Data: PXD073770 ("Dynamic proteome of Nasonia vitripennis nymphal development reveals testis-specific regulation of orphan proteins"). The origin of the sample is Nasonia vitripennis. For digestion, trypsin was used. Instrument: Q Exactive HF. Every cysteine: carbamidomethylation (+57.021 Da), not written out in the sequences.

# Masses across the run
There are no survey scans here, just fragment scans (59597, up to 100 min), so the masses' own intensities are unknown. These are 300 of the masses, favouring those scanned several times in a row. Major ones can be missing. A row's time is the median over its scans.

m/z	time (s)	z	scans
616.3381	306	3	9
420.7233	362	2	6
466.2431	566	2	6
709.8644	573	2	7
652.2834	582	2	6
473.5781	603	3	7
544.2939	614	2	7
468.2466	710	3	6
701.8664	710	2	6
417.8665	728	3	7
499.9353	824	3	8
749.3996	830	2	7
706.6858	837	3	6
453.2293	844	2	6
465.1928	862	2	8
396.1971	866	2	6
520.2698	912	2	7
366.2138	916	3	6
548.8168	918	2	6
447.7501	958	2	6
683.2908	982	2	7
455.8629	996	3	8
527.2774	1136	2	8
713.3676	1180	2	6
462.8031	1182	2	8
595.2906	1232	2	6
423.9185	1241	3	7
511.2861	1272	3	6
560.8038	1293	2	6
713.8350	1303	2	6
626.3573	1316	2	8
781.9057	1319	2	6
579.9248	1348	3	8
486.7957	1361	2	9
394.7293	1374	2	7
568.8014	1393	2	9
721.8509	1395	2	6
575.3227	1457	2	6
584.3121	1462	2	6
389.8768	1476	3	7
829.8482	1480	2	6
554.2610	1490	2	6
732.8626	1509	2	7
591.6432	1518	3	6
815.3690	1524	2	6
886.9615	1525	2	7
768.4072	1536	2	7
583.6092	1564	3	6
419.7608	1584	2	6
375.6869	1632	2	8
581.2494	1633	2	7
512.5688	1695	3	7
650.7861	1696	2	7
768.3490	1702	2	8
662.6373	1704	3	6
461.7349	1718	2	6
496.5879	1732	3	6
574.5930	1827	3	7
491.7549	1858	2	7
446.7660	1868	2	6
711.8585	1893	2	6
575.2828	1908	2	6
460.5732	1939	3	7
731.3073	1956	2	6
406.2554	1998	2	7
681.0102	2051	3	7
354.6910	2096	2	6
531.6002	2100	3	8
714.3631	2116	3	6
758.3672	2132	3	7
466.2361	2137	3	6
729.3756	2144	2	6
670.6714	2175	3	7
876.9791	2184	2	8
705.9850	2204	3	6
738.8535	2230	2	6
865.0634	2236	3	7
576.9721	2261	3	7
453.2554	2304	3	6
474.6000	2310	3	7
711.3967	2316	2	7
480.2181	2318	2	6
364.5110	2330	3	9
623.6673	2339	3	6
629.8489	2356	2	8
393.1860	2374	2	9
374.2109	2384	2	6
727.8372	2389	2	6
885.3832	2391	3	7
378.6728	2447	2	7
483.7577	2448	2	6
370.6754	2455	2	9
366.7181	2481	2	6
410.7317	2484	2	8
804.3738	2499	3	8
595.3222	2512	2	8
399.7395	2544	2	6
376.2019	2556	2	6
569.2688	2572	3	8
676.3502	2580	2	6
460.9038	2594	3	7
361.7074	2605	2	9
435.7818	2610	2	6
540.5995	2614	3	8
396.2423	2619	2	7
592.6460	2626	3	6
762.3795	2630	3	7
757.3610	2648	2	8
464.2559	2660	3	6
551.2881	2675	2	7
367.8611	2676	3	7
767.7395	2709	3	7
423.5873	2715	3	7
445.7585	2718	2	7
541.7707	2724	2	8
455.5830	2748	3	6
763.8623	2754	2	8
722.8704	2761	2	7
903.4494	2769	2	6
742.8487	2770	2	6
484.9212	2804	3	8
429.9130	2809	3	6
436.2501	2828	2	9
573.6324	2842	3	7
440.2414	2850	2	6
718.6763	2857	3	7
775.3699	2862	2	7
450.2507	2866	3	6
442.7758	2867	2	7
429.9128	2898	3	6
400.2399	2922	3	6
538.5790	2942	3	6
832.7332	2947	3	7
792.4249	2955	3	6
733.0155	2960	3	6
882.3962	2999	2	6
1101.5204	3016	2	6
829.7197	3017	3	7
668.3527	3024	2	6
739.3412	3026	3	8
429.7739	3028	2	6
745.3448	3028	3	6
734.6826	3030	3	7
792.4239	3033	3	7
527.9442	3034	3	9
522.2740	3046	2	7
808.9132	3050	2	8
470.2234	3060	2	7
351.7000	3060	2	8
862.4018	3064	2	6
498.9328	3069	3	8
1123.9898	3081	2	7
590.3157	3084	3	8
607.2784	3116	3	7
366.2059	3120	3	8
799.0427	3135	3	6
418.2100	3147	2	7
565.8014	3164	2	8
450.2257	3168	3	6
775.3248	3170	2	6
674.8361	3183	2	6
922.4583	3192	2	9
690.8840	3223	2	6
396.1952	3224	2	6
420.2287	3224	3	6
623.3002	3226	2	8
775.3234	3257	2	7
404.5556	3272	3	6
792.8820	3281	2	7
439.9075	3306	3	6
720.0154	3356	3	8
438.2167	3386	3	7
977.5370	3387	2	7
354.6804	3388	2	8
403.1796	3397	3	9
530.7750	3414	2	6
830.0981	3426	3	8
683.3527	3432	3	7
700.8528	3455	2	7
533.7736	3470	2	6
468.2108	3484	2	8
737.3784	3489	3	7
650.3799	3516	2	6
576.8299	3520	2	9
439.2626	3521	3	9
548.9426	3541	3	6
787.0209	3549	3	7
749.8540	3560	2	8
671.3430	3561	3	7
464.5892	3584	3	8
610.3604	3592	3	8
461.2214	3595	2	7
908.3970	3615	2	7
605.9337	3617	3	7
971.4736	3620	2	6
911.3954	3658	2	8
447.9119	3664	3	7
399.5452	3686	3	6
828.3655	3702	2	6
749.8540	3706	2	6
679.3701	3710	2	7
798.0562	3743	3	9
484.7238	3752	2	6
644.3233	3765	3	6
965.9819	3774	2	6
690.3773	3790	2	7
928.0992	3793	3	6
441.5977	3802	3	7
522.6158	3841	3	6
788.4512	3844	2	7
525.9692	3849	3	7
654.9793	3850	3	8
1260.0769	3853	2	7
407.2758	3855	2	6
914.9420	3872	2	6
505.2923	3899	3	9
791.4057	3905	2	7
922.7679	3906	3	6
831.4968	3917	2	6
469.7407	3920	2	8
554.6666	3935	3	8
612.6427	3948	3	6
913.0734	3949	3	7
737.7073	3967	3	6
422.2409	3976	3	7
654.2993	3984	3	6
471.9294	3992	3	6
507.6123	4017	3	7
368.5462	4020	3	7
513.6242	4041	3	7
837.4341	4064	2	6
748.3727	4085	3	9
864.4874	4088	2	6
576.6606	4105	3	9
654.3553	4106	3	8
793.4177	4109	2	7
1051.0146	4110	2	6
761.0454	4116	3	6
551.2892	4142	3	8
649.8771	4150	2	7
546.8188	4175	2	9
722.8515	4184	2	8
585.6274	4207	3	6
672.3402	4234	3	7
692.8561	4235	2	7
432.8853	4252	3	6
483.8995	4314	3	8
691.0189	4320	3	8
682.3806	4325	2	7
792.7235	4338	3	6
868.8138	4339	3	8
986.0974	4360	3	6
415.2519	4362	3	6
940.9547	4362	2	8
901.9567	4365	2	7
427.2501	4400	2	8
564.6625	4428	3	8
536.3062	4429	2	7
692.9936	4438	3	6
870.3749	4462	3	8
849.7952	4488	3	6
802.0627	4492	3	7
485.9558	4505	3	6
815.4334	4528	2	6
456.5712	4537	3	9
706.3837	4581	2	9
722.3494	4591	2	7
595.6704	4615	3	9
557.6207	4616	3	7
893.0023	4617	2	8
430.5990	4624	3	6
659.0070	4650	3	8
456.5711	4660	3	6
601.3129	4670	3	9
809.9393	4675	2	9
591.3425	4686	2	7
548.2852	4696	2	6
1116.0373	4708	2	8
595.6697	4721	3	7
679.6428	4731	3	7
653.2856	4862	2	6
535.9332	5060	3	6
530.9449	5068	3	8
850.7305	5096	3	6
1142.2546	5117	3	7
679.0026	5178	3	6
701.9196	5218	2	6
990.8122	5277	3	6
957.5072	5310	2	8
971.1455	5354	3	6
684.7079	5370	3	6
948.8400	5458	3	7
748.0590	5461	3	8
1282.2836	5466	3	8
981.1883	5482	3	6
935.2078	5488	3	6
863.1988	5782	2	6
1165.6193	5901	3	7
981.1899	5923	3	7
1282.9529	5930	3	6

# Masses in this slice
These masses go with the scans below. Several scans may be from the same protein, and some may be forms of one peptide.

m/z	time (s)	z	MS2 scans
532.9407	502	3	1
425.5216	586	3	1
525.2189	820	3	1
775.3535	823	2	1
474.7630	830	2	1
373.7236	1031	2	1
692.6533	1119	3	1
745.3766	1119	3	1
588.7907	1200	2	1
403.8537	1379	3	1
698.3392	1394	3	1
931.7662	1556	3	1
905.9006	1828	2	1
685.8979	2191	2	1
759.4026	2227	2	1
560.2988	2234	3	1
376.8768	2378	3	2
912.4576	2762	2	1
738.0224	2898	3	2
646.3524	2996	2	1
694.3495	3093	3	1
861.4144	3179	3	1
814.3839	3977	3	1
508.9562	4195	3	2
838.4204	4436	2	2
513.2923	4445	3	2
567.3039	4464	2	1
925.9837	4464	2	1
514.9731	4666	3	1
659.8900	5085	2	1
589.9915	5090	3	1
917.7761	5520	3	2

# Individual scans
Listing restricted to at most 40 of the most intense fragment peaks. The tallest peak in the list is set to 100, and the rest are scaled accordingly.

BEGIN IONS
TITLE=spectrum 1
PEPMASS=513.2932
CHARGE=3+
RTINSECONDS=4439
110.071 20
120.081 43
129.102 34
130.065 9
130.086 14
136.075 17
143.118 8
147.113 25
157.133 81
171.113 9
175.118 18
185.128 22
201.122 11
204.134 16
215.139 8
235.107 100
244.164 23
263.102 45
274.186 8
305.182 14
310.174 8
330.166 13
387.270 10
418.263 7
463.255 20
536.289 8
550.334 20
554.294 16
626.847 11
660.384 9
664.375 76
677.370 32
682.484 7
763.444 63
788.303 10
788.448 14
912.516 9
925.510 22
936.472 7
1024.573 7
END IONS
Ranked matches:
- ALTDIVHQIEITGK (prob. 99%)
From: Dynactin subunit 2 (100122883, A0A7M7PW04)
Marked peaks:
  147.113 y1+
  204.134 y2+
  305.182 y3+
  418.263 y4+
  660.384 y6+
  788.448 y7+
  925.510 y8+
  463.255 y8++
  1024.573 y9+
  626.847 y11++
  677.370 y12++
  185.128 b2+
  129.102 y1-H2O+
  130.086 y1-NH3+
  201.122 y4-NH3++
  157.133 a2+
  330.166 internal LTD
  110.071 imm. H
Another precursor seems to contribute: DFVNYLVR (2+), giving y1+ 175.118, b2+ 263.102, y2+ 274.186, y3+ 387.270, y4+ 550.334, y5+ 664.375, y6+ 763.444

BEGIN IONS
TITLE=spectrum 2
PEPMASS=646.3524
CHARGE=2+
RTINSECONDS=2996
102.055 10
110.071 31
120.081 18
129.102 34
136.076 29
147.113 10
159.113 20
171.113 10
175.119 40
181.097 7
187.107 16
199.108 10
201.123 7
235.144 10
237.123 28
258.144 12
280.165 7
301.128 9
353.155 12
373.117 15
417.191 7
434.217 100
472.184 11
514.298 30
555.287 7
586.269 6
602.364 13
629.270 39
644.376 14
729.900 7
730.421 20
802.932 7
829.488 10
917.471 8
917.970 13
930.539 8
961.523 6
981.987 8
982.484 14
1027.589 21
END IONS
Ranked matches:
- TYPTVQGVSIAR (prob. 99%)
From: tRNA-dihydrouridine(47) synthase [NAD(P)(+)] (A0A7M7Q619)
Marked peaks:
  175.119 y1+
  602.364 y6+
  730.421 y7+
  829.488 y8+
  930.539 y9+
  1027.589 y10+
  514.298 y10++
  237.123 a2+
  136.076 imm. Y

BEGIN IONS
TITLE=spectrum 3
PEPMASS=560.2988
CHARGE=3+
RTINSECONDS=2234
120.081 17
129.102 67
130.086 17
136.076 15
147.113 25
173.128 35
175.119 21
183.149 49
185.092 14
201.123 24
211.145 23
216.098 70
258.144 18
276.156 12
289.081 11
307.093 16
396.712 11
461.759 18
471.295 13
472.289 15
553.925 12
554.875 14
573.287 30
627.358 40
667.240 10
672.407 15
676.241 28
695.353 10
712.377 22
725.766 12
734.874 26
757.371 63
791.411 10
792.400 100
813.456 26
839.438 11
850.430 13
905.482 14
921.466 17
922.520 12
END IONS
Ranked matches:
- PLAKDFLHPSPAEEK (prob. 90%)
From: 40S ribosomal protein S27 (A0A7M7ISK7)
Marked peaks:
  147.113 y1+
  276.156 y2+
  573.287 y5+
  757.371 y7+
  734.874 y13++
  791.411 y14++
  211.145 b2+
  922.520 b8+
  461.759 b8++
  129.102 y1-H2O+
  130.086 y1-NH3+
  258.144 y2-H2O+
  905.482 b8-NH3+
  183.149 a2+
  120.081 imm. F

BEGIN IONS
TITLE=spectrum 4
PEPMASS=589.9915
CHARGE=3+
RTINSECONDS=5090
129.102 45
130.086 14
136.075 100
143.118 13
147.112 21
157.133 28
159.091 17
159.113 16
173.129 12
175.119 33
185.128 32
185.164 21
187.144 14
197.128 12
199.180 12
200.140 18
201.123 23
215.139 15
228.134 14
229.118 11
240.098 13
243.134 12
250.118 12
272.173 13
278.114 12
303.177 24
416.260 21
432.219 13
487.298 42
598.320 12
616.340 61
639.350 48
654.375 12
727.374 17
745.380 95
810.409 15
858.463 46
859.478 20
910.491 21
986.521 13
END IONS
Ranked matches:
- LALGGLEQQLEEAIQR (prob. 99%)
From: Uncharacterized protein (100217361, A0A7M7T6N6)
Marked peaks:
  175.119 y1+
  303.177 y2+
  416.260 y3+
  487.298 y4+
  616.340 y5+
  745.380 y6+
  858.463 y7+
  986.521 y8+
  185.128 b2+
  654.375 b7+
  910.491 b9+
  598.320 y5-H2O+
  727.374 y6-H2O+
  157.133 a2+
  215.139 internal LE-CO
  228.134 internal LGG
  243.134 internal LE

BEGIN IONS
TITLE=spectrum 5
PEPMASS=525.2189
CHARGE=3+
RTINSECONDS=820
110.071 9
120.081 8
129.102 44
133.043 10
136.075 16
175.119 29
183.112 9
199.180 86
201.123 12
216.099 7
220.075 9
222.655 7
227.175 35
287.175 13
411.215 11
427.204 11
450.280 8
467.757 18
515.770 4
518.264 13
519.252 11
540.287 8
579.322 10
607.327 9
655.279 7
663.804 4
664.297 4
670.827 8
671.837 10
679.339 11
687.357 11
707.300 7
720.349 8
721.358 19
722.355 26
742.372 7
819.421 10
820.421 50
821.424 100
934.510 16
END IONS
Ranked matches:
- CSNNNCHFIHDR (prob. 99%)
From: tRNA-dihydrouridine(47) synthase [NAD(P)(+)] (A0A7M7Q619)
Marked peaks:
  175.119 y1+
  427.204 y3+
  540.287 y4+
  687.357 y5+
  707.300 y11++
  655.279 y10-NH3++
  133.043 a1+
  220.075 a2+
  110.071 imm. H
  120.081 imm. F

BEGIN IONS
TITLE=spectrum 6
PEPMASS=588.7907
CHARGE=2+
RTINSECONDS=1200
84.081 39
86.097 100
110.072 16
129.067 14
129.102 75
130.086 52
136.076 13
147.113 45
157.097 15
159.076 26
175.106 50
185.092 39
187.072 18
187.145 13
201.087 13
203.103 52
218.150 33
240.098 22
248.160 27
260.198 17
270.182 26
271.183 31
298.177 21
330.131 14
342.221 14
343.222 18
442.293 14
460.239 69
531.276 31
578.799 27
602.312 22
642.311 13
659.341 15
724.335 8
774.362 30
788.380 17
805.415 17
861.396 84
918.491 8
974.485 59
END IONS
Ranked matches:
- TTLSDQAPSEK (prob. 99%)
From: Partner of Y14 and mago (100115216, A0A7M7IT22)
Marked peaks:
  147.113 y1+
  460.239 y4+
  531.276 y5+
  659.341 y6+
  774.362 y7+
  861.396 y8+
  974.485 y9+
  203.103 b2+
  129.102 y1-H2O+
  130.086 y1-NH3+
  642.311 y6-NH3+
  185.092 b2-H2O+
  298.177 b3-H2O+
  175.106 a2+
  84.081 imm. K-NH3
  86.097 imm. L/I

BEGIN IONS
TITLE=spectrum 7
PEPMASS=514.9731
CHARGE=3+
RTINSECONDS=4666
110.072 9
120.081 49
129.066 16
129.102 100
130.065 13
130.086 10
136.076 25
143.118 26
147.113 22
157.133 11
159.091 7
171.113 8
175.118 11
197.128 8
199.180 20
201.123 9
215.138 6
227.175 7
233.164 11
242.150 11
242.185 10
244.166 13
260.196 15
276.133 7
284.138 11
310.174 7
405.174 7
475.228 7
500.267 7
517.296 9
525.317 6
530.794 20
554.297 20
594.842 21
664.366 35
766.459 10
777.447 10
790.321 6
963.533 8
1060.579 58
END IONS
Ranked matches:
- GALIKPWIFQEIK (prob. 99%)
From: tRNA-dihydrouridine(47) synthase [NAD(P)(+)] (A0A7M7Q619)
Marked peaks:
  147.113 y1+
  260.196 y2+
  517.296 y4+
  664.366 y5+
  777.447 y6+
  963.533 y7+
  1060.579 y8+
  530.794 y8++
  594.842 y9++
  129.066 b2+
  242.150 b3+
  766.459 b7+
  129.102 y1-H2O+
  130.086 y1-NH3+
  242.185 y2-H2O+
  500.267 y4-NH3+
  233.164 b5-H2O++
  199.180 internal LI-CO
  227.175 internal LI
  276.133 internal FQ
  284.138 internal PW
  405.174 internal FQE
  525.317 internal IKPW
  120.081 imm. F
  159.091 imm. W

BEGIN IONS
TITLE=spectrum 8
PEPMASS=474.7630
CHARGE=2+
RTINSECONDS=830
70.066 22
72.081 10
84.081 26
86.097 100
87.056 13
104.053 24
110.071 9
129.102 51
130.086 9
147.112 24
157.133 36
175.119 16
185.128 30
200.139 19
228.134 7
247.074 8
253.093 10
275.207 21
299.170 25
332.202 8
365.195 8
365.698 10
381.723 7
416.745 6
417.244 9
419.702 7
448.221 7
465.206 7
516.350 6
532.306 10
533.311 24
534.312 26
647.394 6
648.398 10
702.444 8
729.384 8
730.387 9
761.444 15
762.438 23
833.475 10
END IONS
Ranked matches:
- MDSVIQKK (prob. 99%)
From: Dynactin subunit 2 (100122883, A0A7M7PW04)
Marked peaks:
  147.112 y1+
  275.207 y2+
  516.350 y4+
  702.444 y6+
  247.074 b2+
  129.102 y1-H2O+
  130.086 y1-NH3+
  72.081 imm. V
  84.081 imm. K-NH3
  86.097 imm. L/I
  104.053 imm. M

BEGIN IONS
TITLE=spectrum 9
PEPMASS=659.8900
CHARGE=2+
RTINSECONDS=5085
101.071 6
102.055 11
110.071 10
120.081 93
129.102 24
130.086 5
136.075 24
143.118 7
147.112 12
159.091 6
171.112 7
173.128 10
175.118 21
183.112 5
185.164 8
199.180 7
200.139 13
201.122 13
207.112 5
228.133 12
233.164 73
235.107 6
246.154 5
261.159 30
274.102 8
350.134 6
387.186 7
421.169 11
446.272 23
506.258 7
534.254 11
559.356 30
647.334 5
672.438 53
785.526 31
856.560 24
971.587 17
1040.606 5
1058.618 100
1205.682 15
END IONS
Ranked matches:
- IFSDAILLSLAR (prob. 99%)
From: Glycosyl transferase CAP10 domain-containing protein (A0A7M7GDG1)
Marked peaks:
  175.118 y1+
  246.154 y2+
  446.272 y4+
  559.356 y5+
  672.438 y6+
  785.526 y7+
  856.560 y8+
  971.587 y9+
  1058.618 y10+
  1205.682 y11+
  261.159 b2+
  534.254 b5+
  647.334 b6+
  1040.606 y10-H2O+
  233.164 a2+
  506.258 a5+
  173.128 internal LS-CO
  183.112 internal LS-H2O
  201.122 internal LS
  207.112 internal FS-CO
  235.107 internal FS
  274.102 internal SDA
  350.134 internal FSD
  387.186 internal SDAI
  421.169 internal FSDA
  120.081 imm. F

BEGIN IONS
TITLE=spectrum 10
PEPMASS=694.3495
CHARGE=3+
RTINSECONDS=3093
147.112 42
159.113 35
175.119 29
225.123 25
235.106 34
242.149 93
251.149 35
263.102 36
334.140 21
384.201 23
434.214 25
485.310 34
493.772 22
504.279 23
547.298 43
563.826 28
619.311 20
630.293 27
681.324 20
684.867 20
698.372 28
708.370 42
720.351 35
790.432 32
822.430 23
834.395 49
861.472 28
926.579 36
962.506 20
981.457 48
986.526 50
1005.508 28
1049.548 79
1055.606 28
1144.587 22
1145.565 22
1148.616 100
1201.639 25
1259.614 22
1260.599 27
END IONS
Ranked matches: unidentified

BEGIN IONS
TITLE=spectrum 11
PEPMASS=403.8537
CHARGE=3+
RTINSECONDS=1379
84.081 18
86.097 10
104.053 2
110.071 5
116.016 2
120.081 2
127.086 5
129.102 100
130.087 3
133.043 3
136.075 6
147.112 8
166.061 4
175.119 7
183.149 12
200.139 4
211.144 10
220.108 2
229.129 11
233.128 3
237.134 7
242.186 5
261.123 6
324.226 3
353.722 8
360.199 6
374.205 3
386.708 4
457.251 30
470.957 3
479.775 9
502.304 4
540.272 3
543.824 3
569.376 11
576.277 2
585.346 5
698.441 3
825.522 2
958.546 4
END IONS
Ranked matches:
- NCYGQHVGFK (prob. 60%)
- something else (prob. 40%)
From: Glycosyl transferase CAP10 domain-containing protein (A0A7M7GDG1), if the peptide is right
Marked peaks:
  147.112 y1+
  386.708 y7++
  129.102 y1-H2O+
  130.087 y1-NH3+
  84.081 imm. K-NH3
  110.071 imm. H
  120.081 imm. F
  133.043 imm. C(cam)
  136.075 imm. Y

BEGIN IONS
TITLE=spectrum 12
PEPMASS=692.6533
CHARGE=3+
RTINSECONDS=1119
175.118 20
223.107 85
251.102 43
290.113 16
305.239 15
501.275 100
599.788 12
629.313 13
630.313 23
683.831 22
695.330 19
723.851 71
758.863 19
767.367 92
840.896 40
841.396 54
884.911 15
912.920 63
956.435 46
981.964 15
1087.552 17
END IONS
Ranked matches:
- YSGSFSGSSQSNQKEPTQR as its M+1 isotope (prob. 99%)
From: USP domain-containing protein (A0A7M7QIW8)
Marked peaks:
  175.118 y1+
  501.275 y4+
  630.313 y5+
  1087.552 y9+
  695.330 y12++
  723.851 y13++
  767.367 y14++
  840.896 y15++
  912.920 y17++
  956.435 y18++
  251.102 b2+
  599.788 y10-NH3++
  290.113 b3-H2O+
  223.107 a2+
  841.396 y15++ isotope

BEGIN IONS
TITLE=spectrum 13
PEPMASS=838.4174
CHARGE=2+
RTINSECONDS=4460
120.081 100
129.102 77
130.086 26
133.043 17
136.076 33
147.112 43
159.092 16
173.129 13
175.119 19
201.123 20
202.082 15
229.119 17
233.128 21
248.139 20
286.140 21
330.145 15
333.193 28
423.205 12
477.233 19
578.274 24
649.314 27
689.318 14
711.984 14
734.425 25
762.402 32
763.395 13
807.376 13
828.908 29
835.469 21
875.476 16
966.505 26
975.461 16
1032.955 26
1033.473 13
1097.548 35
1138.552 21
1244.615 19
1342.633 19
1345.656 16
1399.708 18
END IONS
Ranked matches:
- TAGTTFMMTPYVVTR (prob. 90%)
From: Stress-activated protein kinase JNK (A0A7M7IL70)
Marked peaks:
  175.119 y1+
  734.425 y6+
  835.469 y7+
  966.505 y8+
  1097.548 y9+
  1244.615 y10+
  1345.656 y11+
  120.081 imm. F
  136.076 imm. Y

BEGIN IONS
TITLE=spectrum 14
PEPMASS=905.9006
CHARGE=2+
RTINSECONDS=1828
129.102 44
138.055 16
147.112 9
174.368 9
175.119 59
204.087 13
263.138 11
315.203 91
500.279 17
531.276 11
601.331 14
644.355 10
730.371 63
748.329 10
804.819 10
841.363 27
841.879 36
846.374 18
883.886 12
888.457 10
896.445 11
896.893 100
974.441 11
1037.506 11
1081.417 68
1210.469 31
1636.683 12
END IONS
Ranked matches:
- ELYCRDEDETPVER (prob. 90%)
From: Dynactin subunit 2 (100122883, A0A7M7PW04)
Marked peaks:
  175.119 y1+
  500.279 y4+
  601.331 y5+
  730.371 y6+
  974.441 y8+
  841.363 y13++
  1081.417 b8+
  1210.469 b9+
  1636.683 b13+
  896.893 parent-H2O++

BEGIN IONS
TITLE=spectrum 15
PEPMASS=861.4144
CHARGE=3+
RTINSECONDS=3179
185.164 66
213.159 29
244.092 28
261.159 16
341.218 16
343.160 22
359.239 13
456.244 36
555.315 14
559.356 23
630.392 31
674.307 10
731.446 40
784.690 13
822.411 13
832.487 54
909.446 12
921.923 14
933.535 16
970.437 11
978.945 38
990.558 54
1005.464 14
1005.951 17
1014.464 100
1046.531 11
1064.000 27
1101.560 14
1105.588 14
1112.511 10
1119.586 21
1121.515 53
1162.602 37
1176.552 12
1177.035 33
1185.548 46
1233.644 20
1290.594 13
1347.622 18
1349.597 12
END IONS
Ranked matches: not identified

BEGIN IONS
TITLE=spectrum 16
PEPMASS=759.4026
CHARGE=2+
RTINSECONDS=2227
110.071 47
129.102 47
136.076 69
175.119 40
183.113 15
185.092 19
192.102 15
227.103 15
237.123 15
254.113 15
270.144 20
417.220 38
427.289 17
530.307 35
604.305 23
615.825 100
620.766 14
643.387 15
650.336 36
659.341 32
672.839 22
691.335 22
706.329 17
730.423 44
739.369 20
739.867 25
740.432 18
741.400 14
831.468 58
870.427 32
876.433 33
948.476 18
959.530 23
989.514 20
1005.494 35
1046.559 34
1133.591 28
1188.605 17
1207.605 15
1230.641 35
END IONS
Ranked matches:
- ISSPSSQTSIINQR (prob. 99%)
From: Uncharacterized protein (A0A7M7Q1E2)
Marked peaks:
  175.119 y1+
  417.220 y3+
  530.307 y4+
  643.387 y5+
  730.423 y6+
  831.468 y7+
  959.530 y8+
  1046.559 y9+
  1133.591 y10+
  1230.641 y11+
  615.825 y11++
  659.341 y12++
  650.336 y12-H2O++
  183.113 b2-H2O+
  270.144 b3-H2O+
  185.092 internal SP

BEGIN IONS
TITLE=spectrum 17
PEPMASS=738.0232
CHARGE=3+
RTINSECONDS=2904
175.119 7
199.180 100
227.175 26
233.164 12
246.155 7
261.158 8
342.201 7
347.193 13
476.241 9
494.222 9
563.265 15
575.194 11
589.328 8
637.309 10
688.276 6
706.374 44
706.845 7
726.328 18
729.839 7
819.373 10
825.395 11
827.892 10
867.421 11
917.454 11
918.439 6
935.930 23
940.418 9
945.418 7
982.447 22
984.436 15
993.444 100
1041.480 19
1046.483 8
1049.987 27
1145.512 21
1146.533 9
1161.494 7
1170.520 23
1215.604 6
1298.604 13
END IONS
Ranked matches:
- [Acetyl]-MDLRKIDTMSSSLDSEDVK (prob. 35%)
- TTESSSAGQQPSVARPWEHR as its M+1 isotope (prob. 5%)
- something else (prob. 60%)
The evidence is split between these peptides.
From: t-SNARE coiled-coil homology domain-containing protein (A0A7M6UFE1), if the peptide is right
Marked peaks (best match):
  1298.604 y12+
  827.892 y15++
  819.373 y15-NH3++
  1215.604 b10-H2O+

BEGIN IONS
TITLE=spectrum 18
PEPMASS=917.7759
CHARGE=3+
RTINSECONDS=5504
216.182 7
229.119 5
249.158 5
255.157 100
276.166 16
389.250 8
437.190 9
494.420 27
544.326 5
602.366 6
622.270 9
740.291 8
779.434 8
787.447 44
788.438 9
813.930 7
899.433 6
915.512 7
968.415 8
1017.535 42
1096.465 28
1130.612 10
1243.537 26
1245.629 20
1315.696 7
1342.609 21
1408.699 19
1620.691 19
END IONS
Ranked matches: no reliable match
Part of the spectrum fits: HYFYELDQFVYDITEGQNVITR (3+), giving y2+ 276.166, y3+ 389.250, y5+ 602.366, y7+ 787.447, b7+ 968.415, y9+ 1017.535, y10+ 1130.612, b9+ 1243.537, b10+ 1342.609, y12+ 1408.699, b12+ 1620.691

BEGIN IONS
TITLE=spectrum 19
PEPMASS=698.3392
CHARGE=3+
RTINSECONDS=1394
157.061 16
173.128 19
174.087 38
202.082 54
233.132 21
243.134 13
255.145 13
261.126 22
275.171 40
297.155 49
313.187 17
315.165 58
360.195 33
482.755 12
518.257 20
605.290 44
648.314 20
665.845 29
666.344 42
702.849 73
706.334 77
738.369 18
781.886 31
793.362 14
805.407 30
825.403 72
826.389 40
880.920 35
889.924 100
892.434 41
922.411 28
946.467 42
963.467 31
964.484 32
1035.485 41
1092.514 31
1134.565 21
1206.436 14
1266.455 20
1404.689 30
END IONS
Ranked matches:
- NSIESSAPSKEASVTSQDGAK (prob. 99%)
From: Dynactin subunit 2 (100122883, A0A7M7PW04)
Marked peaks:
  275.171 y3+
  518.257 y5+
  605.290 y6+
  706.334 y7+
  805.407 y8+
  892.434 y9+
  963.467 y10+
  1092.514 y11+
  1404.689 y14+
  702.849 y14++
  738.369 y15++
  781.886 y16++
  825.403 y17++
  889.924 y18++
  946.467 y19++
  202.082 b2+
  315.165 b3+
  880.920 y18-H2O++
  297.155 b3-H2O+
  174.087 a2+
  243.134 internal IE
  313.187 internal PSK

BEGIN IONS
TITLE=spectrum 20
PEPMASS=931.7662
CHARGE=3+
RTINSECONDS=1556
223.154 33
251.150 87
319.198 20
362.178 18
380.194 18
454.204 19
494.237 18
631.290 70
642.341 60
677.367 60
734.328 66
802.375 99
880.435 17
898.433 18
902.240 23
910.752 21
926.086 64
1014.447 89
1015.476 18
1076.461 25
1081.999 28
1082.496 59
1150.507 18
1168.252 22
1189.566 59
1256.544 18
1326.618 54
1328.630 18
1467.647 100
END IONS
Ranked matches:
- HLENHPAFTAAHPNNQPDCPPEATK (prob. 99%)
From: Maleylacetoacetate isomerase (100379088, A0A7M6W8G1)
Marked peaks:
  319.198 y3+
  642.341 y6+
  802.375 y7+
  1014.447 y9+
  1256.544 y11+
  1467.647 y13+
  734.328 y13++
  1081.999 y20++
  1150.507 y21++
  1328.630 y24++
  251.150 b2+
  380.194 b3+
  494.237 b4+
  631.290 b5+
  1189.566 b11+
  1326.618 b12+
  1076.461 b19++
  362.178 b3-H2O+
  223.154 a2+
  926.086 parent-NH3+++
  454.204 internal PNNQ
  1082.496 y20++ isotope

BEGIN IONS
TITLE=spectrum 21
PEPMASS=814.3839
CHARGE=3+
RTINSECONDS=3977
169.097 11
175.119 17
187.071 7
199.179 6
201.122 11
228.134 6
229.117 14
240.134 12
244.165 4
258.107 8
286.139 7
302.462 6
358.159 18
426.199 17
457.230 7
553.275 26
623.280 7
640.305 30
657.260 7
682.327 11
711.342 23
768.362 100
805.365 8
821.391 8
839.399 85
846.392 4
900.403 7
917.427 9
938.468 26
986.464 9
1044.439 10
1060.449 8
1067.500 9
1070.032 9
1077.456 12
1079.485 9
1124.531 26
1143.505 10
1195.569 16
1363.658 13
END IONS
Ranked matches: unknown
Part of the spectrum fits: VEEVANGFACPAAGEVAGASGSFSR (3+), giving y1+ 175.119, b2+ 229.117, b3+ 358.159, b4+ 457.230, y5+ 553.275, y6+ 640.305, y7+ 711.342, y8+ 768.362, y9+ 839.399, y10+ 938.468, y12+ 1124.531, y13+ 1195.569, y15+ 1363.658

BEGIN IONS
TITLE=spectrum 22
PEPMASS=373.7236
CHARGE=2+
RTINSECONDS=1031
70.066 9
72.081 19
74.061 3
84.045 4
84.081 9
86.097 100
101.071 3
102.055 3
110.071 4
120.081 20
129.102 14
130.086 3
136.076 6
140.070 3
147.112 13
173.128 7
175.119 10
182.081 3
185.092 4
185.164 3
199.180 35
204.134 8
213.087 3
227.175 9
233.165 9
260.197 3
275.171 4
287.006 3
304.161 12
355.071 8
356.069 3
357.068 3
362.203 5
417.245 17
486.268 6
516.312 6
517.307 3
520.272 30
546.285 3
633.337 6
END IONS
Ranked matches:
- LLSASAGK (prob. 99%)
From: Maleylacetoacetate isomerase (100379088, A0A7M6W8G1)
Marked peaks:
  147.112 y1+
  204.134 y2+
  275.171 y3+
  362.203 y4+
  520.272 y6+
  227.175 b2+
  129.102 y1-H2O+
  130.086 y1-NH3+
  199.180 a2+
  84.081 imm. K-NH3
  86.097 imm. L/I

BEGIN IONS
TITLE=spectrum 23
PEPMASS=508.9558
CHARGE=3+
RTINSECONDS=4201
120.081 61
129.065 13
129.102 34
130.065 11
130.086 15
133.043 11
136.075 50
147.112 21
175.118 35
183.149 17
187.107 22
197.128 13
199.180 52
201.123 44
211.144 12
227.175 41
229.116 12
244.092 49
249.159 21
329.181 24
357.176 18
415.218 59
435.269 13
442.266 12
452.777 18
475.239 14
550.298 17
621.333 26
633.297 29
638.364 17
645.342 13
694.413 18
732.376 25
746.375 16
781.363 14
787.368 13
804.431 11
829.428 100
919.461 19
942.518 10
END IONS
Ranked matches:
- AGDLIIIPSGIYHR (prob. 99%)
From: Acireductone dioxygenase (A0A7M7G7E4)
Marked peaks:
  175.118 y1+
  475.239 y3+
  645.342 y5+
  732.376 y6+
  829.428 y7+
  415.218 y7++
  942.518 y8+
  129.065 b2+
  244.092 b3+
  357.176 b4+
  329.181 a4+
  136.075 imm. Y

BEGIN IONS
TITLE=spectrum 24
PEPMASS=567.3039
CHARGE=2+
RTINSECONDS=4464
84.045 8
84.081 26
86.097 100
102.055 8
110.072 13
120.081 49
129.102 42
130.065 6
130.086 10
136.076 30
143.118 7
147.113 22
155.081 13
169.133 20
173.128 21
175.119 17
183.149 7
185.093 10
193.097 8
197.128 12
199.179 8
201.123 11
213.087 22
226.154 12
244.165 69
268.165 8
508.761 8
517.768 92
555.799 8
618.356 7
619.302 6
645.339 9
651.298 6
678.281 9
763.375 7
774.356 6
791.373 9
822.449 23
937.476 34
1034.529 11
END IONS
Ranked matches:
- VPDGFNFLPK (prob. 99%)
From: tRNA-dihydrouridine(47) synthase [NAD(P)(+)] (A0A7M7Q619)
Marked peaks:
  147.113 y1+
  244.165 y2+
  618.356 y5+
  822.449 y7+
  937.476 y8+
  1034.529 y9+
  517.768 y9++
  197.128 b2+
  129.102 y1-H2O+
  130.086 y1-NH3+
  226.154 y2-H2O+
  508.761 y9-H2O++
  169.133 a2+
  185.093 internal PD-CO
  213.087 internal PD
  84.081 imm. K-NH3
  86.097 imm. L/I
  120.081 imm. F

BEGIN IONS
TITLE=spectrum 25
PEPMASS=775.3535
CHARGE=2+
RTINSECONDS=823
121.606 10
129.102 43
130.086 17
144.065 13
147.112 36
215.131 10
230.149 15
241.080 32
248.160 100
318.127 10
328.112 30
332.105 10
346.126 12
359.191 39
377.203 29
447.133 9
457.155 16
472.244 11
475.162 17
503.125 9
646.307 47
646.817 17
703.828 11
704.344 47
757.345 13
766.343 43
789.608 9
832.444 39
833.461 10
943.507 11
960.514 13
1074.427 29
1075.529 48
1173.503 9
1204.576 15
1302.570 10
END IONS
Ranked matches:
- [Acetyl]-TDSEDQKNNVETK (prob. 99%)
From: tRNA-dihydrouridine(47) synthase [NAD(P)(+)] (A0A7M7Q619)
Marked peaks:
  147.112 y1+
  248.160 y2+
  377.203 y3+
  704.344 y6+
  832.444 y7+
  960.514 y8+
  1075.529 y9+
  1204.576 y10+
  646.307 y11++
  703.828 y12++
  144.065 b1+
  346.126 b3+
  475.162 b4+
  1074.427 b9+
  1173.503 b10+
  1302.570 b11+
  129.102 y1-H2O+
  130.086 y1-NH3+
  230.149 y2-H2O+
  359.191 y3-H2O+
  472.244 y8-NH3++
  241.080 b2-H2O+
  328.112 b3-H2O+
  457.155 b4-H2O+
  318.127 a3+
  766.343 parent-H2O++
  332.105 internal DSE
  447.133 internal DSED

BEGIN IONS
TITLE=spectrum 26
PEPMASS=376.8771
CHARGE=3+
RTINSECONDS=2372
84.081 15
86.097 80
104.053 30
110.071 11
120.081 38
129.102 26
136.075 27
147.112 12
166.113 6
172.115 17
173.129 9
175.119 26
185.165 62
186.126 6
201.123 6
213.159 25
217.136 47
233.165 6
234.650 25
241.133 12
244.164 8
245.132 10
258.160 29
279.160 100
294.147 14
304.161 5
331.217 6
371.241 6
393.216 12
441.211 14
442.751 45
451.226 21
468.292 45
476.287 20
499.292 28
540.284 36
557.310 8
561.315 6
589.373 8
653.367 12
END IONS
Ranked matches:
- MLVIDPERR (prob. 99%)
From: Stress-activated protein kinase JNK (A0A7M7IL70)
Marked peaks:
  175.119 y1+
  331.217 y2+
  166.113 y2++
  557.310 y4+
  279.160 y4++
  393.216 y6++
  442.751 y7++
  499.292 y8++
  245.132 b2+
  540.284 y4-NH3+
  217.136 a2+
  185.165 internal LV-CO
  213.159 internal LV
  86.097 imm. L/I
  104.053 imm. M

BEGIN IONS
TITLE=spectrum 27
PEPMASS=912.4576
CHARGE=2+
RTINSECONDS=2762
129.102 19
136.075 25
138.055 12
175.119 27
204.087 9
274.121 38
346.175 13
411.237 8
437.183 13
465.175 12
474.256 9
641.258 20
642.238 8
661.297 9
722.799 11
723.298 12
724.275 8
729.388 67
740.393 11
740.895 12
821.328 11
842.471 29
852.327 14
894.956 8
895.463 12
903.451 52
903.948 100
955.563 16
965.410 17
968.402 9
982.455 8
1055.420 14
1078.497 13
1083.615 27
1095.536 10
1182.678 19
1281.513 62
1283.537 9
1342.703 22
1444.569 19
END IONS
Ranked matches:
- QSEHCVQILPQTIDR (prob. 99%)
From: Dynactin subunit 2 (100122883, A0A7M7PW04)
Marked peaks:
  175.119 y1+
  729.388 y6+
  842.471 y7+
  955.563 y8+
  1083.615 y9+
  1182.678 y10+
  1342.703 y11+
  740.393 y12++
  642.238 b5+
  982.455 b8+
  1095.536 b9+
  465.175 b4-NH3+
  723.298 b6-H2O+
  724.275 b6-NH3+
  852.327 b7-NH3+
  965.410 b8-NH3+
  1078.497 b9-NH3+
  903.451 parent-H2O++
  903.948 parent-NH3++
  740.895 y12++ isotope

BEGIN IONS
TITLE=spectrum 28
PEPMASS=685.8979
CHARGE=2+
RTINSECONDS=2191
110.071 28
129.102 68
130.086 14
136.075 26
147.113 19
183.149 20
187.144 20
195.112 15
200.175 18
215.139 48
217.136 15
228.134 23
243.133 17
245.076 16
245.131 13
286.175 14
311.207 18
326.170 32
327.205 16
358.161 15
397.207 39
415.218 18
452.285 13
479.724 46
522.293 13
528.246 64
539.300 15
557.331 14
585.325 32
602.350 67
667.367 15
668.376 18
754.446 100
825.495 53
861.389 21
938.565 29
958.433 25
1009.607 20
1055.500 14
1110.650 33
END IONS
Ranked matches: no confident match

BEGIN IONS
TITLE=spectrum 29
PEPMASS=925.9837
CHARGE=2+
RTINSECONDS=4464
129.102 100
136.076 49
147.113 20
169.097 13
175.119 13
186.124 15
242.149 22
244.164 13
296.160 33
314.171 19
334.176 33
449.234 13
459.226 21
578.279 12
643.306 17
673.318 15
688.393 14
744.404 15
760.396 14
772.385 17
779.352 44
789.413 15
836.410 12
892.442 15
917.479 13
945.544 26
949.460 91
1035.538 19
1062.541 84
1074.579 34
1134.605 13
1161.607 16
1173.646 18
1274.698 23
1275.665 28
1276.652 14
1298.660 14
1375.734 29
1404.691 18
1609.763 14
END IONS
Ranked matches:
- LGYLENVIGISNESNTK (prob. 90%)
From: Dynactin subunit 2 (100122883, A0A7M7PW04)
Marked peaks:
  147.113 y1+
  449.234 y4+
  578.279 y5+
  779.352 y7+
  892.442 y8+
  949.460 y9+
  1062.541 y10+
  1161.607 y11+
  1275.665 y12+
  1404.691 y13+
  334.176 b3+
  789.413 b7+
  129.102 y1-H2O+
  673.318 b6-NH3+
  772.385 b7-NH3+
  136.076 imm. Y

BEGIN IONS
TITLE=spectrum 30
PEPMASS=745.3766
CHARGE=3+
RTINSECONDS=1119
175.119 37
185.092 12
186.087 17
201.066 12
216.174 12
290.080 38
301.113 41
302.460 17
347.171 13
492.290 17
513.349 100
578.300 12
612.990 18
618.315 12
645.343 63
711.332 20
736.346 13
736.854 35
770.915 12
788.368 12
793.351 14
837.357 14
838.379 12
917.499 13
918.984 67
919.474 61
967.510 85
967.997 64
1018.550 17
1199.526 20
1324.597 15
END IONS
Ranked matches:
- ANDPPAEAANKHTSTTDPLKR (prob. 90%)
From: Partner of Y14 and mago (100115216, A0A7M7IT22)
Marked peaks:
  175.119 y1+
  513.349 y4+
  917.499 y8+
  1018.550 y9+
  578.300 y10++
  918.984 y17++
  967.510 y18++
  645.343 y18+++
  186.087 b2+
  301.113 b3+
  837.357 b9+
  1199.526 b12-NH3+

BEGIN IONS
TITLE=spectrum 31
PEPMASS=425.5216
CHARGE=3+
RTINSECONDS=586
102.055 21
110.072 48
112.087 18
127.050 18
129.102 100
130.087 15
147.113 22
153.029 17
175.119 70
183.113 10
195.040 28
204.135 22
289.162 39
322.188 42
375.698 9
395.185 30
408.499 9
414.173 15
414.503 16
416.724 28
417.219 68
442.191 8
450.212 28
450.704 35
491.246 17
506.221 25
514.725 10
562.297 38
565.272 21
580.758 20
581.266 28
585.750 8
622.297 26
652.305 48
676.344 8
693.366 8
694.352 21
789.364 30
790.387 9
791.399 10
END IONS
Ranked matches:
- NGGEQHSNEFR (prob. 99%)
From: Maleylacetoacetate isomerase (100379088, A0A7M6W8G1)
Marked peaks:
  175.119 y1+
  322.188 y2+
  565.272 y4+
  652.305 y5+
  789.364 y6+
  395.185 y6++
  580.758 y10++
  450.212 y7-H2O++
  450.704 y7-NH3++
  102.055 imm. E
  110.072 imm. H
  112.087 imm. R-NH3

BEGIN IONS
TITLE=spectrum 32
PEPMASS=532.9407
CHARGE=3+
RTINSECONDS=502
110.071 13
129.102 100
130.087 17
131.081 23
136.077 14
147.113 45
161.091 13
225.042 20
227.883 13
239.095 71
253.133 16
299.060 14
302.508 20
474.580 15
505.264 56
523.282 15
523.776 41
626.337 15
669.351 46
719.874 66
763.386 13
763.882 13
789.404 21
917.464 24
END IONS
Ranked matches:
- ASTSQIRPNHPSSSK (prob. 90%)
From: USP domain-containing protein (A0A7M7QIW8)
Marked peaks:
  147.113 y1+
  161.091 y3++
  505.264 y5+
  253.133 y5++
  669.351 y12++
  719.874 y13++
  763.386 y14++
  129.102 y1-H2O+
  130.087 y1-NH3+
  131.081 a2+
  110.071 imm. H
  763.882 y14++ isotope

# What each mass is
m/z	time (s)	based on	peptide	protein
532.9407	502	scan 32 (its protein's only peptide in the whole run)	ASTSQIRPNHPSSSK	USP domain-containing protein (A0A7M7QIW8) (rests on one peptide)
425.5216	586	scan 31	NGGEQHSNEFR	Maleylacetoacetate isomerase (A0A7M6W8G1)
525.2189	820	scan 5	CSNNNCHFIHDR	tRNA-dihydrouridine(47) synthase [NAD(P)(+)] (A0A7M7Q619)
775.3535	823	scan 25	[Acetyl]-TDSEDQKNNVETK	tRNA-dihydrouridine(47) synthase [NAD(P)(+)] (A0A7M7Q619)
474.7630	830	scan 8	MDSVIQKK	Dynactin subunit 2 (A0A7M7PW04)
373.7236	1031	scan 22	LLSASAGK	Maleylacetoacetate isomerase (A0A7M6W8G1)
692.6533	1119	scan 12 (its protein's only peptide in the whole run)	YSGSFSGSSQSNQKEPTQR as its M+1 isotope	USP domain-containing protein (A0A7M7QIW8) (rests on one peptide)
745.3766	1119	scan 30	ANDPPAEAANKHTSTTDPLKR	Partner of Y14 and mago (A0A7M7IT22)
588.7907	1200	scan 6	TTLSDQAPSEK	Partner of Y14 and mago (A0A7M7IT22)
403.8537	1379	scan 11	NCYGQHVGFK (uncertain)	Glycosyl transferase CAP10 domain-containing protein (A0A7M7GDG1), if the peptide is right
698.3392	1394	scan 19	NSIESSAPSKEASVTSQDGAK	Dynactin subunit 2 (A0A7M7PW04)
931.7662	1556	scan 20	HLENHPAFTAAHPNNQPDCPPEATK	Maleylacetoacetate isomerase (A0A7M6W8G1)
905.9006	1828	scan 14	ELYCRDEDETPVER	Dynactin subunit 2 (A0A7M7PW04)
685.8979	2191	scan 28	unknown	-
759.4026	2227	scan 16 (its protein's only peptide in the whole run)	ISSPSSQTSIINQR	Uncharacterized protein (A0A7M7Q1E2) (rests on one peptide)
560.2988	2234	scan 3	PLAKDFLHPSPAEEK	40S ribosomal protein S27 (A0A7M7ISK7)
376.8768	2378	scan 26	MLVIDPERR	Stress-activated protein kinase JNK (A0A7M7IL70)
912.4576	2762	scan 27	QSEHCVQILPQTIDR	Dynactin subunit 2 (A0A7M7PW04)
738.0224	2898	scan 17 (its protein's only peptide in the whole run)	[Acetyl]-MDLRKIDTMSSSLDSEDVK (only a guess)	t-SNARE coiled-coil homology domain-containing protein (A0A7M6UFE1), if the peptide is right (rests on one peptide)
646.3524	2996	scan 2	TYPTVQGVSIAR	tRNA-dihydrouridine(47) synthase [NAD(P)(+)] (A0A7M7Q619)
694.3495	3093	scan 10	unknown	-
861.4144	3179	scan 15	unknown	-
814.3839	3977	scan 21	unknown	-
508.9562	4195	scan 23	AGDLIIIPSGIYHR	Acireductone dioxygenase (A0A7M7G7E4)
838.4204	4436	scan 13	TAGTTFMMTPYVVTR	Stress-activated protein kinase JNK (A0A7M7IL70)
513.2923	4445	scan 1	ALTDIVHQIEITGK	Dynactin subunit 2 (A0A7M7PW04)
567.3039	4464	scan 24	VPDGFNFLPK	tRNA-dihydrouridine(47) synthase [NAD(P)(+)] (A0A7M7Q619)
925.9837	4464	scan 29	LGYLENVIGISNESNTK	Dynactin subunit 2 (A0A7M7PW04)
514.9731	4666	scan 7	GALIKPWIFQEIK	tRNA-dihydrouridine(47) synthase [NAD(P)(+)] (A0A7M7Q619)
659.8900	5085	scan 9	IFSDAILLSLAR	Glycosyl transferase CAP10 domain-containing protein (A0A7M7GDG1)
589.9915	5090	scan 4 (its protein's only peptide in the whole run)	LALGGLEQQLEEAIQR	Uncharacterized protein (A0A7M7T6N6) (rests on one peptide)
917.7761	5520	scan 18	unknown	-

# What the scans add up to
- Scans 1, 8, 14, 19, 27 and 29: 6 peptides of Dynactin subunit 2 (100122883, A0A7M7PW04). These scans cover residues 86-99, 129-142, 183-203, 233-249, 292-299 and 321-335 of its 404 residues.
- Scans 2, 5, 7, 24 and 25: 5 peptides of tRNA-dihydrouridine(47) synthase [NAD(P)(+)] (A0A7M7Q619). These scans cover residues 2-14, 115-126, 497-521 and 621-630 of its 637 residues.
- Scans 6 and 30: 2 peptides of Partner of Y14 and mago (100115216, A0A7M7IT22). These scans cover residues 116-126 and 158-178 of its 229 residues.
- Scans 12 and 32: 2 peptides of USP domain-containing protein (A0A7M7QIW8). These scans cover residues 72-86 and 517-535 of its 712 residues.
- Scans 13 and 26: 2 peptides of Stress-activated protein kinase JNK (A0A7M7IL70). These scans cover residues 182-196 and 309-317 of its 397 residues.
- Scans 20, 22 and 31: 3 peptides of Maleylacetoacetate isomerase (100379088, A0A7M6W8G1). These scans cover residues 42-52, 146-153 and 193-217 of its 217 residues.